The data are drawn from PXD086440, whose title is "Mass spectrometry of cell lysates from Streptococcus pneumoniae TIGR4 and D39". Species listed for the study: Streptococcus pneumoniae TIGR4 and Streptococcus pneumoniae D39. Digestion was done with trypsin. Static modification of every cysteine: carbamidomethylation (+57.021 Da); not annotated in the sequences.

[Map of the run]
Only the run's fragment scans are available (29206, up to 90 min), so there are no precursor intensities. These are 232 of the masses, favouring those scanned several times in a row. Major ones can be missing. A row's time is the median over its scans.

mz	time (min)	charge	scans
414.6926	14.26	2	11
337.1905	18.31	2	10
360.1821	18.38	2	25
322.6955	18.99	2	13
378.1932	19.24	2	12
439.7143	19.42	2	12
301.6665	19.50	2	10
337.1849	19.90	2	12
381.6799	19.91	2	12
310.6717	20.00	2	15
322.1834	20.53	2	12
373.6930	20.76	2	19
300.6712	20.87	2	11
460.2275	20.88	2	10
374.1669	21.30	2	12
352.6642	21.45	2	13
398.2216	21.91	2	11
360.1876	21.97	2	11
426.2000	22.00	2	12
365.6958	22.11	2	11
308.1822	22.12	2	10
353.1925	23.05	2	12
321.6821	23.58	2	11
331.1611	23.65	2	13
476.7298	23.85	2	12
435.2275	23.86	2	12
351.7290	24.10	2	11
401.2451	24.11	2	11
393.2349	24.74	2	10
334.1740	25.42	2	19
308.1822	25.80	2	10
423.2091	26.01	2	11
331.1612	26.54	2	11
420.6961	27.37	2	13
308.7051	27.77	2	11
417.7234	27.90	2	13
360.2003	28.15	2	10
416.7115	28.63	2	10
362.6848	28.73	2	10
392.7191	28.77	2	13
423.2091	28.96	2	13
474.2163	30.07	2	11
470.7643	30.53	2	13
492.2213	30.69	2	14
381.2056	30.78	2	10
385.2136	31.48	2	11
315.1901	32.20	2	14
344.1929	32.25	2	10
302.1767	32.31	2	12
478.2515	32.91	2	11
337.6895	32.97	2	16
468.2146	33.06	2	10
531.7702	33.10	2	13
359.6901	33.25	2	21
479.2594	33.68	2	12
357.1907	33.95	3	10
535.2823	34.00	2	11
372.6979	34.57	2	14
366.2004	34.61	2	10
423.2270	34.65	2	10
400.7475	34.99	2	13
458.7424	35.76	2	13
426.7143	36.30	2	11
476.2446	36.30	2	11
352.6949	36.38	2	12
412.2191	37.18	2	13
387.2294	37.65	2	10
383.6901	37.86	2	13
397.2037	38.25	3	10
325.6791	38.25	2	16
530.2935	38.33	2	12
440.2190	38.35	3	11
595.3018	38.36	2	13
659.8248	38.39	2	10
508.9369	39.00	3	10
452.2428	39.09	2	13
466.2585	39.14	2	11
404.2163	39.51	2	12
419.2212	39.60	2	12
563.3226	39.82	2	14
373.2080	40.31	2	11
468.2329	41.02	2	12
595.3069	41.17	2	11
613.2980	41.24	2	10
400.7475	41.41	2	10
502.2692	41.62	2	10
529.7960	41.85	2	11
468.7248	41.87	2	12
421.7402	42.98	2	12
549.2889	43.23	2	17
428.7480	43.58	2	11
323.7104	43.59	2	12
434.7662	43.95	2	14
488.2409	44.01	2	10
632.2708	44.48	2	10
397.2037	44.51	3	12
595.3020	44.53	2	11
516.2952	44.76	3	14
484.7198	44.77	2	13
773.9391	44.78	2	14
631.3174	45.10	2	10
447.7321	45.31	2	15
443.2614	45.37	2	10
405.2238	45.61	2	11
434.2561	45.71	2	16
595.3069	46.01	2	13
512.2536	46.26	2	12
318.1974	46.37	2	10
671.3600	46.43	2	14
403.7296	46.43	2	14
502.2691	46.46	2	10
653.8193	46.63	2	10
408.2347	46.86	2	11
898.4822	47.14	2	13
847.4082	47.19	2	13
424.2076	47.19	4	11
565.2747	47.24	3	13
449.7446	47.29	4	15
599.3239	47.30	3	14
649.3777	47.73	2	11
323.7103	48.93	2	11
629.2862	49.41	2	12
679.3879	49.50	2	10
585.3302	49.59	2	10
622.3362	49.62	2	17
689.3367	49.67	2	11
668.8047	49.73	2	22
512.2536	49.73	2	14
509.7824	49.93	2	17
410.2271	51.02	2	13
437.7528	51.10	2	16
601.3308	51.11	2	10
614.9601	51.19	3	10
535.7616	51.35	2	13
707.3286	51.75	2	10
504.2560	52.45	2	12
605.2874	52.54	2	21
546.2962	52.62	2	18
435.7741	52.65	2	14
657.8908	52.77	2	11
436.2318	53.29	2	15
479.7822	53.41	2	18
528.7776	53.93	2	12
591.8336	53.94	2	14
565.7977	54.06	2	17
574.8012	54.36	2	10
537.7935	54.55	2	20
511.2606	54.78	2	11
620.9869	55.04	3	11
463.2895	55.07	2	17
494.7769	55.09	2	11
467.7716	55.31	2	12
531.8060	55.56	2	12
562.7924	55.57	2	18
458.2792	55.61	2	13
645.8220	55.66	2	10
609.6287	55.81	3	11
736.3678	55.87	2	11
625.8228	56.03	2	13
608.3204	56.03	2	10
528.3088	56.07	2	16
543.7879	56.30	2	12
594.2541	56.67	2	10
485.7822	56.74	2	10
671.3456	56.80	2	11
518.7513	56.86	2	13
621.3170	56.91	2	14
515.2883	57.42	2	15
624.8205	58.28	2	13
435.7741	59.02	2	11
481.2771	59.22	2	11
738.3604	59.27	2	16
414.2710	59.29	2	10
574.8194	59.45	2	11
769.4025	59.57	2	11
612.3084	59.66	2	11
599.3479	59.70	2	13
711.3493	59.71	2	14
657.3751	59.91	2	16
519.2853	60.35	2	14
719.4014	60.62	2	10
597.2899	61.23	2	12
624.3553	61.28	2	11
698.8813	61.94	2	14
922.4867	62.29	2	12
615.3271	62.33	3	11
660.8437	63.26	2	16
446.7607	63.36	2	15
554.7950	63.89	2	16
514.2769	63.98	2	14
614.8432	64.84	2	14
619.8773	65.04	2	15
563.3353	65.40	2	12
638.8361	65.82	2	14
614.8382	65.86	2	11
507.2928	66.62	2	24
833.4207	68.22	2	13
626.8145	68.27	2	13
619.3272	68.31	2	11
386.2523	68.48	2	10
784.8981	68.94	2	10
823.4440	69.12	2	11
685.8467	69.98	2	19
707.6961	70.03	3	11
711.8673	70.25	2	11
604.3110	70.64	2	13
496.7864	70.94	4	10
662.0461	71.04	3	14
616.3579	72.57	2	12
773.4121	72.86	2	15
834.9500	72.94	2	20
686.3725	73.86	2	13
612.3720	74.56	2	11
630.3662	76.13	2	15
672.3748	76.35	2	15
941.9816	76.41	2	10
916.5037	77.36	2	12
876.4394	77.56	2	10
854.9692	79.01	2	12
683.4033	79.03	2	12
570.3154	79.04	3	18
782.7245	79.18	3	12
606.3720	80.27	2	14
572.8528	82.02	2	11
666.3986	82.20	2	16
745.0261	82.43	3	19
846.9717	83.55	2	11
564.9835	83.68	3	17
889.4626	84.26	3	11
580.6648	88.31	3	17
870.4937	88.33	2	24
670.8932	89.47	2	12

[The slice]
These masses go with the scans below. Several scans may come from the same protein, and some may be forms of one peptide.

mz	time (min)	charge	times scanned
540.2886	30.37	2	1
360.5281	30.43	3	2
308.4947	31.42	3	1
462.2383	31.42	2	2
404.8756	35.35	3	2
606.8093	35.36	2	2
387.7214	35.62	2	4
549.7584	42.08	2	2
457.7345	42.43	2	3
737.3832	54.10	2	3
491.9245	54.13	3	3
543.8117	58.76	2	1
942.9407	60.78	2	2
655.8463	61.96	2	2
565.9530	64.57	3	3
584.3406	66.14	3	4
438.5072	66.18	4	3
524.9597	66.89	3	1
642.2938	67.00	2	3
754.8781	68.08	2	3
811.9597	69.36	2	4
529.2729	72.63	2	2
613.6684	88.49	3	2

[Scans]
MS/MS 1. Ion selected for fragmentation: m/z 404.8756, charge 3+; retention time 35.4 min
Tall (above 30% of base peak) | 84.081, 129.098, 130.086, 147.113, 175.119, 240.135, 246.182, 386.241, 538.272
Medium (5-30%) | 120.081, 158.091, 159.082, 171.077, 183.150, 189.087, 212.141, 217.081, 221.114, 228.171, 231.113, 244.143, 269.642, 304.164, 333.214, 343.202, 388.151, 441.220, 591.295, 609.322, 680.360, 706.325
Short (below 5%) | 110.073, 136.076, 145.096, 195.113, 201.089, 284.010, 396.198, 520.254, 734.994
Candidate peptides: {"KQFEAAPHER": "99%"}
From: Tyrosine--tRNA ligase (tyrS, Q04I74)
Assigned peaks: 84.08 K-NH3 immonium, 240.14 b2-NH3, 175.12 y1, 538.27 y4, 269.64 y4++, 441.22 y3, 591.30 y5-H2O, 120.08 b2-H2O++, 680.36 y6, 221.11 y3++, 158.09 y1-NH3, 304.16 y2, 609.32 y5, 110.07 H immonium, 396.20 y7-H2O++, 520.25 y4-H2O

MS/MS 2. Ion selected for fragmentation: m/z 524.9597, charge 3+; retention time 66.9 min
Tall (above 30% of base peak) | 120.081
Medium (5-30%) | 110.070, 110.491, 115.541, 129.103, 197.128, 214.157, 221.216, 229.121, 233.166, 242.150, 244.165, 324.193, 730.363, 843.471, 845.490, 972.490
Candidate peptides: {"FLQLVEIKEDNPK": "90%"}
From: Nucleotide-binding protein SPD_1396 (SPD_1396, Q04JI2) (or a close relative)
Assigned peaks: 120.08 F immonium, 233.17 a2, 242.15 internal LQ, 129.10 y1-H2O, 244.17 y2, 730.36 y6, 972.49 y8, 214.16 internal LQ-CO, 843.47 y7

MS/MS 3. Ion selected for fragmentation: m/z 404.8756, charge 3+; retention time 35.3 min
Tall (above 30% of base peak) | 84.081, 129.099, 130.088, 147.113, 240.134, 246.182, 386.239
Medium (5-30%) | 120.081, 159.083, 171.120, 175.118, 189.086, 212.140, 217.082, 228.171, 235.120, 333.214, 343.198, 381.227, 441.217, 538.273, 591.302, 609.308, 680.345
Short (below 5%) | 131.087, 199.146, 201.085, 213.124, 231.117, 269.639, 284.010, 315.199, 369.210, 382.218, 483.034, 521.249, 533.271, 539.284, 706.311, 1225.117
Same neutral mass and time as scan 1, whose y3, y4, y4++, y5 and y6 recur. So it is probably the same peptide, though this scan can't settle it alone.
Candidate peptides: unknown

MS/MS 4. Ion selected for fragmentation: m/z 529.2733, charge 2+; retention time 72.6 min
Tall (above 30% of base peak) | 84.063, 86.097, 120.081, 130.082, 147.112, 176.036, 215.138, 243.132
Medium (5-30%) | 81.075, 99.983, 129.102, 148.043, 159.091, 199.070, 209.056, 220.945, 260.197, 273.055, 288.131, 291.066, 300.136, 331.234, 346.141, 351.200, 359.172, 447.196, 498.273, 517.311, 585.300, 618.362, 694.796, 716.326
Candidate peptides: {"IEVMSFGFK": "99%"}
From: Nucleotide-binding protein SPD_1396 (SPD_1396, Q04JI2) (or a close relative)
Assigned peaks: 86.10 L/I immonium, 147.11 y1, 215.14 a2, 243.13 b2, 120.08 F immonium, 129.10 y1-H2O, 585.30 y5, 351.20 y3, 498.27 y4

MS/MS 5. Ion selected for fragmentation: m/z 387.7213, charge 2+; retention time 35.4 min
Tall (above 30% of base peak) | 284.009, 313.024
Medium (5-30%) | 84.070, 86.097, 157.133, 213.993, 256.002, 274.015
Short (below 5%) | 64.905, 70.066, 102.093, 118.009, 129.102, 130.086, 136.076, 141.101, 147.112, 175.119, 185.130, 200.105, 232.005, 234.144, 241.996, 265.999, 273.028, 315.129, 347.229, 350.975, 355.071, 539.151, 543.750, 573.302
Candidate peptides: {"LAQDLSK": "90%"}
From: a variant or close relative of Nucleotide-binding protein SPD_1396 (SPD_1396, Q04JI2)
Assigned peaks: 86.10 L/I immonium, 157.13 a2, 147.11 y1, 129.10 y1-H2O, 234.14 y2, 185.13 b2, 130.09 y1-NH3, 347.23 y3, 315.13 internal AQD

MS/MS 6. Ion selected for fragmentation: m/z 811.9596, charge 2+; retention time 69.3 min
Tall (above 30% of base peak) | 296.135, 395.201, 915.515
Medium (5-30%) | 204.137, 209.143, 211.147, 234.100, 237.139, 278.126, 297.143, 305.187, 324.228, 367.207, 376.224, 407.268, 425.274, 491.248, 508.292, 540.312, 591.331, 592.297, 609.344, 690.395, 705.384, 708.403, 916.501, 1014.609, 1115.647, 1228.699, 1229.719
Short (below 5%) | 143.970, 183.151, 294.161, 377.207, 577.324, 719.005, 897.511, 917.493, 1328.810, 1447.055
Candidate peptides: {"TGHVITVPLITDATGK": "99%"}
From: Tyrosine--tRNA ligase (tyrS, Q04I74)
Assigned peaks: 296.14 b3, 915.52 y9, 395.20 b4, 592.30 y6, 1228.70 y12, 1115.65 y11, 376.22 y4, 591.33 b6-H2O, 237.14 internal HV, 211.15 internal PL, 209.14 internal HV-CO, 508.29 b5, 690.40 b7-H2O, 491.25 y5, 1229.72 b12-H2O, 305.19 y3, 705.38 y7, 278.13 b3-H2O, 1014.61 y10, 204.14 y2, 609.34 b6, 324.23 internal PLI, 708.40 b7, 183.15 internal PL-CO, 294.16 internal GHV, 897.51 y9-H2O

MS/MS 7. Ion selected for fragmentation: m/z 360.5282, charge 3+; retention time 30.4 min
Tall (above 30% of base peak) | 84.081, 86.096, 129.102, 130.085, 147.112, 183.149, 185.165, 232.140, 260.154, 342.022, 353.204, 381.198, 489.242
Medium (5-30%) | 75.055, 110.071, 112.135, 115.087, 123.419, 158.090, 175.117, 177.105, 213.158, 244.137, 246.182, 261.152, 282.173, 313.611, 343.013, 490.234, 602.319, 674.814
Candidate peptides: {"RSHPLAADGR": "99%"}
From: Nucleotide-binding protein SPD_1396 (SPD_1396, Q04JI2) (or a close relative)
Assigned peaks: 381.20 b3, 232.14 y2, 489.24 y5, 353.20 a3, 86.10 L/I immonium, 175.12 y1, 602.32 y6, 244.14 b2, 158.09 y1-NH3, 110.07 H immonium

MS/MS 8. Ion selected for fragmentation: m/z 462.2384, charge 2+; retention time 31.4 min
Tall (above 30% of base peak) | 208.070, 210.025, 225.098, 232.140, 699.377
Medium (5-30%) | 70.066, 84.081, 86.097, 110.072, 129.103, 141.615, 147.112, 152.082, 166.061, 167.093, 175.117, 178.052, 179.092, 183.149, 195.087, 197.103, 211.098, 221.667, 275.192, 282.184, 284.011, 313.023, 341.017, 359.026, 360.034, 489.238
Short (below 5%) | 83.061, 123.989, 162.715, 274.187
Compared with scan 7, this peptide measures about 156.10 Da lighter. Shared peaks include scan 7's y1, y2 and y5. Shifted by that mass: that scan's b3 to 225.10 (b2 here).
Candidate peptides: {"SHPLAADGR": "99%"}
From: Nucleotide-binding protein SPD_1396 (SPD_1396, Q04JI2) (or a close relative)
Assigned peaks: 225.10 b2, 232.14 y2, 699.38 y7, 197.10 a2, 70.07 P immonium, 175.12 y1, 110.07 H immonium, 489.24 y5, 86.10 L/I immonium

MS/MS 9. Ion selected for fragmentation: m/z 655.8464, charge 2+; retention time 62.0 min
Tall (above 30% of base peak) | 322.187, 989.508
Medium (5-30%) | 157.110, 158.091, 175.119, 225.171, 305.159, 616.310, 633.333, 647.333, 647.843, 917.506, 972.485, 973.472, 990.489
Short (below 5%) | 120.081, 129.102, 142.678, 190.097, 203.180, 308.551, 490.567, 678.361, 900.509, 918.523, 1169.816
Candidate peptides: {"RLAYEIQDFR": "90%"}
From: Small ribosomal subunit protein bS6 (rpsF, Q04JK8)
Assigned peaks: 322.19 y2, 989.51 b8, 175.12 y1, 633.33 b5, 972.49 b8-NH3, 647.33 precursor-NH3++, 305.16 y2-NH3, 158.09 y1-NH3, 157.11 y1-H2O, 616.31 b5-NH3, 120.08 F immonium, 678.36 y5

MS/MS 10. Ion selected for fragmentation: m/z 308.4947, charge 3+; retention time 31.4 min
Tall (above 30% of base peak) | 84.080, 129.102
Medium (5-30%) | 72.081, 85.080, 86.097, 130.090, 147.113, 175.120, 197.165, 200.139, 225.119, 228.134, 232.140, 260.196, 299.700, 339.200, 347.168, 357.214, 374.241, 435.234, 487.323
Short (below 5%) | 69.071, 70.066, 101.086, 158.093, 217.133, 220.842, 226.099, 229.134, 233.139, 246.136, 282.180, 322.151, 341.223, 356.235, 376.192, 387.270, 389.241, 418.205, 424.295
Candidate peptides: {"SHPLAADGR": "99%"}
From: Nucleotide-binding protein SPD_1396 (SPD_1396, Q04JI2) (or a close relative)
Assigned peaks: 86.10 L/I immonium, 232.14 y2, 175.12 y1, 347.17 y3, 435.23 b4, 70.07 P immonium, 322.15 b3, 158.09 y1-NH3, 418.21 y4

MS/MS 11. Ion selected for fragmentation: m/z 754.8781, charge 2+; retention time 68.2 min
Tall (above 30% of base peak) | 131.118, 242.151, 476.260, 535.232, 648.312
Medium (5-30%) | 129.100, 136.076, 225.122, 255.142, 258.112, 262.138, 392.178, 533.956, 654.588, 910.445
Candidate peptides: {"IQELDYVLSDADK": "90%"}
From: Tyrosine--tRNA ligase (tyrS, Q04I74)
Assigned peaks: 535.23 y5, 648.31 y6, 242.15 b2, 225.12 b2-NH3, 910.45 y8, 136.08 Y immonium, 262.14 y2, 129.10 y1-H2O, 392.18 internal LDY

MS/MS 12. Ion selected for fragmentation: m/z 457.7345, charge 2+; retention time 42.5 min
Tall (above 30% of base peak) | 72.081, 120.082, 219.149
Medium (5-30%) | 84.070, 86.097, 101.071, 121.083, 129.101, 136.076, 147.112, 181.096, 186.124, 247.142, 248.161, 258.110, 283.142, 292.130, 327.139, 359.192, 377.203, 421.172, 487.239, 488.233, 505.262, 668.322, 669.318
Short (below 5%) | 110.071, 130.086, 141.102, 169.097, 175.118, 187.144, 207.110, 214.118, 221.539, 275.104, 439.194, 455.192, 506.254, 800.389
Candidate peptides: {"VFYQETK": "99%"}
From: DNA-directed RNA polymerase subunit epsilon (rpoY, Q04MU7)
Assigned peaks: 120.08 F immonium, 72.08 V immonium, 219.15 a2, 136.08 Y immonium, 359.19 y3-H2O, 248.16 y2, 292.13 internal YQ, 668.32 y5, 377.20 y3, 129.10 y1-H2O, 488.23 y4-NH3, 247.14 b2, 421.17 internal YQE, 147.11 y1, 121.08 F immonium iso1, 505.26 y4, 258.11 internal QE, 101.07 Q immonium, 130.09 y1-NH3, 439.19 internal FYQ

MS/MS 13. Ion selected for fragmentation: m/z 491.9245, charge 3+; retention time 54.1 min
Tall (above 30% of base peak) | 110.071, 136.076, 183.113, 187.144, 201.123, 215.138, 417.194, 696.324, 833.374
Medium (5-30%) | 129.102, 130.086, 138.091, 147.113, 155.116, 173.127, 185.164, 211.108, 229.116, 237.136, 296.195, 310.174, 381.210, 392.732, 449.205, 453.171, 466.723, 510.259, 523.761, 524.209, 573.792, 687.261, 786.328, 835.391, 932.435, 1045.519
Candidate peptides: {"EVVTLVHGEEAYK": "99%"}
From: Tyrosine--tRNA ligase (tyrS, Q04I74)
Assigned peaks: 201.12 a2, 417.19 y7++, 696.32 y6, 833.37 y7, 187.14 internal TL-CO, 215.14 internal TL, 136.08 Y immonium, 110.07 H immonium, 147.11 y1, 130.09 y1-NH3, 466.72 y8++, 129.10 y1-H2O, 310.17 y2, 573.79 y10++, 932.44 y8, 510.26 y4, 1045.52 y9, 381.21 y3, 211.11 b2-H2O, 453.17 internal HGEE, 229.12 b2

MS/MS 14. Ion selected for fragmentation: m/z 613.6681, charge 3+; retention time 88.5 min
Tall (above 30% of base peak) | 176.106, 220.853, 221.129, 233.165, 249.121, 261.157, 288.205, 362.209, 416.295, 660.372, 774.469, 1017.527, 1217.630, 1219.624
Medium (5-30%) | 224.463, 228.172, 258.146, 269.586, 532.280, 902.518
Candidate peptides: {"IFTFLSLDEIEDIRK": "90%"}
From: Tyrosine--tRNA ligase (tyrS, Q04I74)
Assigned peaks: 221.13 internal FT-CO, 233.17 a2, 1217.63 y10, 416.30 y3, 249.12 internal FT, 660.37 y5, 1017.53 y8, 261.16 b2, 362.21 b3

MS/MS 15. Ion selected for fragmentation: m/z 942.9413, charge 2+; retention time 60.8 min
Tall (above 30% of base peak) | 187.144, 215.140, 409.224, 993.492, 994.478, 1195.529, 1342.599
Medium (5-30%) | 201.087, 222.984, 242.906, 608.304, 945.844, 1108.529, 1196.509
Candidate peptides: {"TLAEQFSDQEQAQSFR": "45%", "TIAEQFSDQEQAQSFR": "45%"}
Leucine and isoleucine cannot be told apart here.
From: Nucleotide-binding protein SPD_1396 (SPD_1396, Q04JI2) (or a close relative)
Assigned peaks (best match): 1195.53 y10, 187.14 a2, 1342.60 y11, 215.14 b2, 409.22 y3, 993.49 y8, 608.30 y5, 201.09 internal AE

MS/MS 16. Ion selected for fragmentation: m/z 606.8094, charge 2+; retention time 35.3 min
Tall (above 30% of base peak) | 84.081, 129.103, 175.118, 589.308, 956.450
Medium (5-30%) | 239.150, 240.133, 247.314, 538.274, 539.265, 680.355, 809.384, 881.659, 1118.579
The same neutral mass as scan 1, at another charge and at about the same time. Shared peaks include that scan's y1, y4 and y6.
Candidate peptides: {"KQFEAAPHER": "99%"}
From: Tyrosine--tRNA ligase (tyrS, Q04I74)
Assigned peaks: 84.08 K-NH3 immonium, 956.45 y8, 175.12 y1, 240.13 b2-NH3, 680.36 y6, 239.15 b2-H2O, 538.27 y4, 809.38 y7

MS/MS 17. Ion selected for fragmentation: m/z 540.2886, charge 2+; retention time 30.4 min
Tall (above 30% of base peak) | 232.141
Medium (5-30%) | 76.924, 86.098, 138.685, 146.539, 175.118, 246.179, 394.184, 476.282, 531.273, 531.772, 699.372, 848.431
Relative to scan 8, this peptide measures about 156.10 Da heavier. Recurring here: scan 8's y1, y2 and y7.
Candidate peptides: {"RSHPLAADGR": "90%"}
From: Nucleotide-binding protein SPD_1396 (SPD_1396, Q04JI2) (or a close relative)
Assigned peaks: 232.14 y2, 848.43 b8, 699.37 y7, 531.77 precursor-NH3++, 175.12 y1, 531.27 precursor-H2O++, 86.10 L/I immonium

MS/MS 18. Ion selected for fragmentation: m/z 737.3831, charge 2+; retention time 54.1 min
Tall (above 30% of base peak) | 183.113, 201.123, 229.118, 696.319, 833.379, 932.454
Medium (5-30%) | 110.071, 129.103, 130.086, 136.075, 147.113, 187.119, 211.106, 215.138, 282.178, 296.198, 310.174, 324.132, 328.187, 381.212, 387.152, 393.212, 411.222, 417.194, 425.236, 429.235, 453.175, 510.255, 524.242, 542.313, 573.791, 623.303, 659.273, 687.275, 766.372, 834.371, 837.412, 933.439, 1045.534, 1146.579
The same neutral mass as scan 13, at another charge and at about the same time. Shared peaks include scan 13's y3, y4, y6, y7, y7++, y8, y9 and y10++.
Candidate peptides: {"EVVTLVHGEEAYK": "99%"}
From: Tyrosine--tRNA ligase (tyrS, Q04I74)
Assigned peaks: 201.12 a2, 833.38 y7, 229.12 b2, 696.32 y6, 932.45 y8, 411.22 b4-H2O, 310.17 y2, 1146.58 y10, 147.11 y1, 136.08 Y immonium, 130.09 y1-NH3, 211.11 b2-H2O, 1045.53 y9, 129.10 y1-H2O, 110.07 H immonium, 510.26 y4, 381.21 y3, 453.18 internal HGEE, 429.24 b4, 328.19 b3, 215.14 internal TL, 417.19 y7++, 387.15 internal GEEA, 542.31 b5, 324.13 internal HGE, 573.79 y10++

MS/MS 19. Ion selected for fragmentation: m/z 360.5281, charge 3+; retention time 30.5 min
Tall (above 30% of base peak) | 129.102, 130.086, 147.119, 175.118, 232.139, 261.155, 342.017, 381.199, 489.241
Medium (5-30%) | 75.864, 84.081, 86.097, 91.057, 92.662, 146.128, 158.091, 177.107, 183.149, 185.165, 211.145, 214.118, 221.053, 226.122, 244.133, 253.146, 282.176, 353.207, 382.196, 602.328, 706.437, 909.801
Same precursor as scan 7 and at about the same time. Recurring here: scan 7's b3, y1, y2, y5 and y6.
Candidate peptides: {"RSHPLAADGR": "99%"}
From: Nucleotide-binding protein SPD_1396 (SPD_1396, Q04JI2) (or a close relative)
Assigned peaks: 381.20 b3, 232.14 y2, 489.24 y5, 175.12 y1, 86.10 L/I immonium, 353.21 a3, 602.33 y6, 158.09 y1-NH3

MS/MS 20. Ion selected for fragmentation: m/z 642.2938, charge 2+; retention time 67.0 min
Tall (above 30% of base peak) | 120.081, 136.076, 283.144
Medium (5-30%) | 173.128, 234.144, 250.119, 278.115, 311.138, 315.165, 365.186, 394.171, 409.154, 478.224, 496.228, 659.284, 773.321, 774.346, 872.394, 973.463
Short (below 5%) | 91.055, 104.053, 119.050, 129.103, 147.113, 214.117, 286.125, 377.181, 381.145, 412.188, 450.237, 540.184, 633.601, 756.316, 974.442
Candidate peptides: {"YFTVNYMMSK": "99%"}
From: Tyrosine--tRNA ligase (tyrS, Q04I74)
Assigned peaks: 136.08 Y immonium, 283.14 a2, 120.08 F immonium, 365.19 y3, 973.46 y8, 234.14 y2, 773.32 y6, 496.23 y4, 311.14 b2, 278.12 internal NY, 409.15 internal NYM, 659.28 y5, 315.17 internal TVN, 478.22 y4-H2O, 394.17 b3-H2O, 250.12 internal NY-CO, 872.39 y7, 129.10 y1-H2O, 377.18 internal VNY, 756.32 y6-NH3, 214.12 internal VN, 412.19 b3, 147.11 y1, 104.05 M immonium

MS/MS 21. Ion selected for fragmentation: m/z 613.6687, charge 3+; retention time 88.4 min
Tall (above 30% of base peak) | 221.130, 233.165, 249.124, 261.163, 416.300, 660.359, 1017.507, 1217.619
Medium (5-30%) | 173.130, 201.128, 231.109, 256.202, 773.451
The same precursor as scan 14 and at about the same time. The peaks in common include that scan's b2, y3, y5, y8 and y10.
Candidate peptides: {"IFTFLSLDEIEDIRK": "90%"}
From: Tyrosine--tRNA ligase (tyrS, Q04I74)
Assigned peaks: 233.17 a2, 416.30 y3, 1017.51 y8, 249.12 internal FT, 660.36 y5, 261.16 b2, 1217.62 y10, 773.45 y6, 231.11 internal FT-H2O

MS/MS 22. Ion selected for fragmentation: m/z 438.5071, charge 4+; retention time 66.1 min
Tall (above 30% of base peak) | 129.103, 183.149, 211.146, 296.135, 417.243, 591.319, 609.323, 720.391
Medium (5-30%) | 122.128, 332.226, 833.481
Compared with scan 6, this peptide measures about 128.09 Da heavier. Shared peaks include scan 6's b3. Moved by the same mass: scan 6's y2 to 332.23 (y3 here), y6 to 720.39 (y7 here), y7 to 833.48 (y8 here).
Candidate peptides: {"TGHVITVPLITDATGKK": "90%"}
From: Tyrosine--tRNA ligase (tyrS, Q04I74)
Assigned peaks: 183.15 internal PL-CO, 720.39 y7, 211.15 internal PL, 129.10 y1-H2O, 296.14 b3, 417.24 y8++, 591.32 b6-H2O, 332.23 y3, 833.48 y8

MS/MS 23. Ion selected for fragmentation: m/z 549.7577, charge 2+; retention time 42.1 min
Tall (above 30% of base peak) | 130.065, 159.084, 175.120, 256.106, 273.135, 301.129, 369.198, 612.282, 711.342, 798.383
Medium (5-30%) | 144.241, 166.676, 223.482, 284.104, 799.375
Candidate peptides: {"NWSVNEGHR": "99%"}
From: Nucleotide-binding protein SPD_1396 (SPD_1396, Q04JI2) (or a close relative)
Assigned peaks: 273.14 a2, 798.38 y7, 175.12 y1, 612.28 y5, 369.20 y3, 301.13 b2, 284.10 b2-NH3

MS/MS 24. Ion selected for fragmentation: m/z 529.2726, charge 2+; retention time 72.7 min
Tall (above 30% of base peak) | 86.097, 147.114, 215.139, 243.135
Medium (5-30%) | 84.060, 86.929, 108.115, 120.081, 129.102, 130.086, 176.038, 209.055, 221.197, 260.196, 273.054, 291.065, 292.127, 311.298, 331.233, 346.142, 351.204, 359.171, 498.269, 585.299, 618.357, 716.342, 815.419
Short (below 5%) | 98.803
Same precursor as scan 4 and at about the same time. Shared peaks include that scan's b2, y1, y3, y4 and y5.
Candidate peptides: {"IEVMSFGFK": "99%"}
From: Nucleotide-binding protein SPD_1396 (SPD_1396, Q04JI2) (or a close relative)
Assigned peaks: 86.10 L/I immonium, 215.14 a2, 243.14 b2, 147.11 y1, 130.09 y1-NH3, 351.20 y3, 585.30 y5, 120.08 F immonium, 498.27 y4, 129.10 y1-H2O, 815.42 y7, 716.34 y6

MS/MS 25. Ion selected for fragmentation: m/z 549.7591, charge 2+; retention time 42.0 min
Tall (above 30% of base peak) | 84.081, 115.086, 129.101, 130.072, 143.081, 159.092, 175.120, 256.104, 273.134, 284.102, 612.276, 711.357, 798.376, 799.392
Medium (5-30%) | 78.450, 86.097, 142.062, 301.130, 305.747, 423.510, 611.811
Same precursor as scan 23 and at about the same time. The peaks in common include scan 23's b2, y1, y5 and y7.
Candidate peptides: {"NWSVNEGHR": "99%"}
From: Nucleotide-binding protein SPD_1396 (SPD_1396, Q04JI2) (or a close relative)
Assigned peaks: 273.13 a2, 798.38 y7, 612.28 y5, 175.12 y1, 711.36 y6, 284.10 b2-NH3, 159.09 W immonium, 301.13 b2

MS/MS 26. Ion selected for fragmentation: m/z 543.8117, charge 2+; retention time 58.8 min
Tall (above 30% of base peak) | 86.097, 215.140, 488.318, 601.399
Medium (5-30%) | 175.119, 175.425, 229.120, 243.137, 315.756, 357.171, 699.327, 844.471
Candidate peptides: {"LENELTVIR": "99%"}
From: Tyrosine--tRNA ligase (tyrS, Q04I74)
Assigned peaks: 86.10 L/I immonium, 215.14 a2, 601.40 y5, 488.32 y4, 243.14 b2, 357.17 b3, 175.12 y1

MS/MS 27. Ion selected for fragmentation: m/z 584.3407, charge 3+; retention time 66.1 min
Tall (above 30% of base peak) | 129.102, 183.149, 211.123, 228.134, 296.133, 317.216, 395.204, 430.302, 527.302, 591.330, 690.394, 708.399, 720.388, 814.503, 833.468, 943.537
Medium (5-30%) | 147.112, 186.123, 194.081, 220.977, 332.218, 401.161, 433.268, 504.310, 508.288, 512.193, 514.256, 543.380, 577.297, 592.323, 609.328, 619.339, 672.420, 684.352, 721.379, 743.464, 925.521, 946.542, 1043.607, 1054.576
The same neutral mass as scan 22, at another charge and at about the same time. Recurring here: that scan's b3, y7 and y8.
Candidate peptides: {"TGHVITVPLITDATGKK": "99%"}
From: Tyrosine--tRNA ligase (tyrS, Q04I74)
Assigned peaks: 720.39 y7, 690.39 b7-H2O, 833.47 y8, 708.40 b7, 395.20 b4, 591.33 b6-H2O, 129.10 y1-H2O, 296.13 b3, 504.31 y5, 609.33 b6, 508.29 b5, 619.34 y6, 147.11 y1, 1043.61 y10, 433.27 y4, 946.54 y9

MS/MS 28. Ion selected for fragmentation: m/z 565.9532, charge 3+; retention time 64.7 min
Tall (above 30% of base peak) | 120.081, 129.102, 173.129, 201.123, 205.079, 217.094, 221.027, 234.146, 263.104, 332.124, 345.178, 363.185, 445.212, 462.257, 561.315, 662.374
Candidate peptides: {"FDSILTDNGATVVESK": "90%"}
From: Small ribosomal subunit protein bS6 (rpsF, Q04JK8)
Assigned peaks: 120.08 F immonium, 234.15 y2, 662.37 y6, 173.13 internal SI-CO, 462.26 y4, 263.10 b2, 345.18 y3-H2O, 129.10 y1-H2O, 332.12 b3-H2O, 201.12 internal SI, 363.19 y3, 445.21 b4-H2O

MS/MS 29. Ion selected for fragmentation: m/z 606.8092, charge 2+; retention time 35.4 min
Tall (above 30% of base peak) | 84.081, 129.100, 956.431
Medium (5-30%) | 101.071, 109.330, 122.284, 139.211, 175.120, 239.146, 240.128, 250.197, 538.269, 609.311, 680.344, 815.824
Same precursor as scan 16 and at about the same time. Recurring here: that scan's y1, y4 and y6.
Candidate peptides: {"KQFEAAPHER": "90%"}
From: Tyrosine--tRNA ligase (tyrS, Q04I74)
Assigned peaks: 84.08 K-NH3 immonium, 680.34 y6, 538.27 y4, 609.31 y5, 101.07 Q immonium, 175.12 y1, 239.15 b2-H2O

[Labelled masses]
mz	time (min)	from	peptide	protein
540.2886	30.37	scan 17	RSHPLAADGR	SPD_1396 (or a close relative)
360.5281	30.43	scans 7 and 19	RSHPLAADGR	SPD_1396 (or a close relative)
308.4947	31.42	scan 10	SHPLAADGR	SPD_1396 (or a close relative)
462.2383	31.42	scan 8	SHPLAADGR	SPD_1396 (or a close relative)
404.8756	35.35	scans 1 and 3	KQFEAAPHER	tyrS
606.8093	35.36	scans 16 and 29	KQFEAAPHER	tyrS
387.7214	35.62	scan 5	LAQDLSK	a variant or close relative of SPD_1396
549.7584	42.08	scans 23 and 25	NWSVNEGHR	SPD_1396 (or a close relative)
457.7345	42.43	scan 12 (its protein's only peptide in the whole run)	VFYQETK	rpoY (rests on one peptide)
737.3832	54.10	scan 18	EVVTLVHGEEAYK	tyrS
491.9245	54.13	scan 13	EVVTLVHGEEAYK	tyrS
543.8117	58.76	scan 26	LENELTVIR	tyrS
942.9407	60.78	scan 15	TLAEQFSDQEQAQSFR (I or L uncertain)	SPD_1396 (or a close relative)
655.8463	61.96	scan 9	RLAYEIQDFR	rpsF
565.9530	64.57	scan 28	FDSILTDNGATVVESK	rpsF
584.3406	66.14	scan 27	TGHVITVPLITDATGKK	tyrS
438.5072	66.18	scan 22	TGHVITVPLITDATGKK	tyrS
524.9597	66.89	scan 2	FLQLVEIKEDNPK	SPD_1396 (or a close relative)
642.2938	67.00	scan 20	YFTVNYMMSK	tyrS
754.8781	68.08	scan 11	IQELDYVLSDADK	tyrS
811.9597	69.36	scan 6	TGHVITVPLITDATGK	tyrS
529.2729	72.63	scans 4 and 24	IEVMSFGFK	SPD_1396 (or a close relative)
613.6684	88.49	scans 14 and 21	IFTFLSLDEIEDIRK	tyrS

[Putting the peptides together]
- Scans 1, 6, 11, 13, 14, 16, 18, 20, 21, 22, 26, 27 and 29: 8 peptides of Tyrosine--tRNA ligase (tyrS, Q04I74). These scans cover residues 142-151, 213-229, 268-291, 300-312 and 386-407 of its 418 residues.
- Scans 2, 4, 5, 7, 8, 10, 15, 17, 19, 23, 24 and 25: 7 peptides of Nucleotide-binding protein SPD_1396 (SPD_1396, Q04JI2) or of its close relatives.
- Scans 9 and 28: 2 peptides of Small ribosomal subunit protein bS6 (rpsF, Q04JK8). These scans cover residues 26-41 and 47-56 of its 96 residues.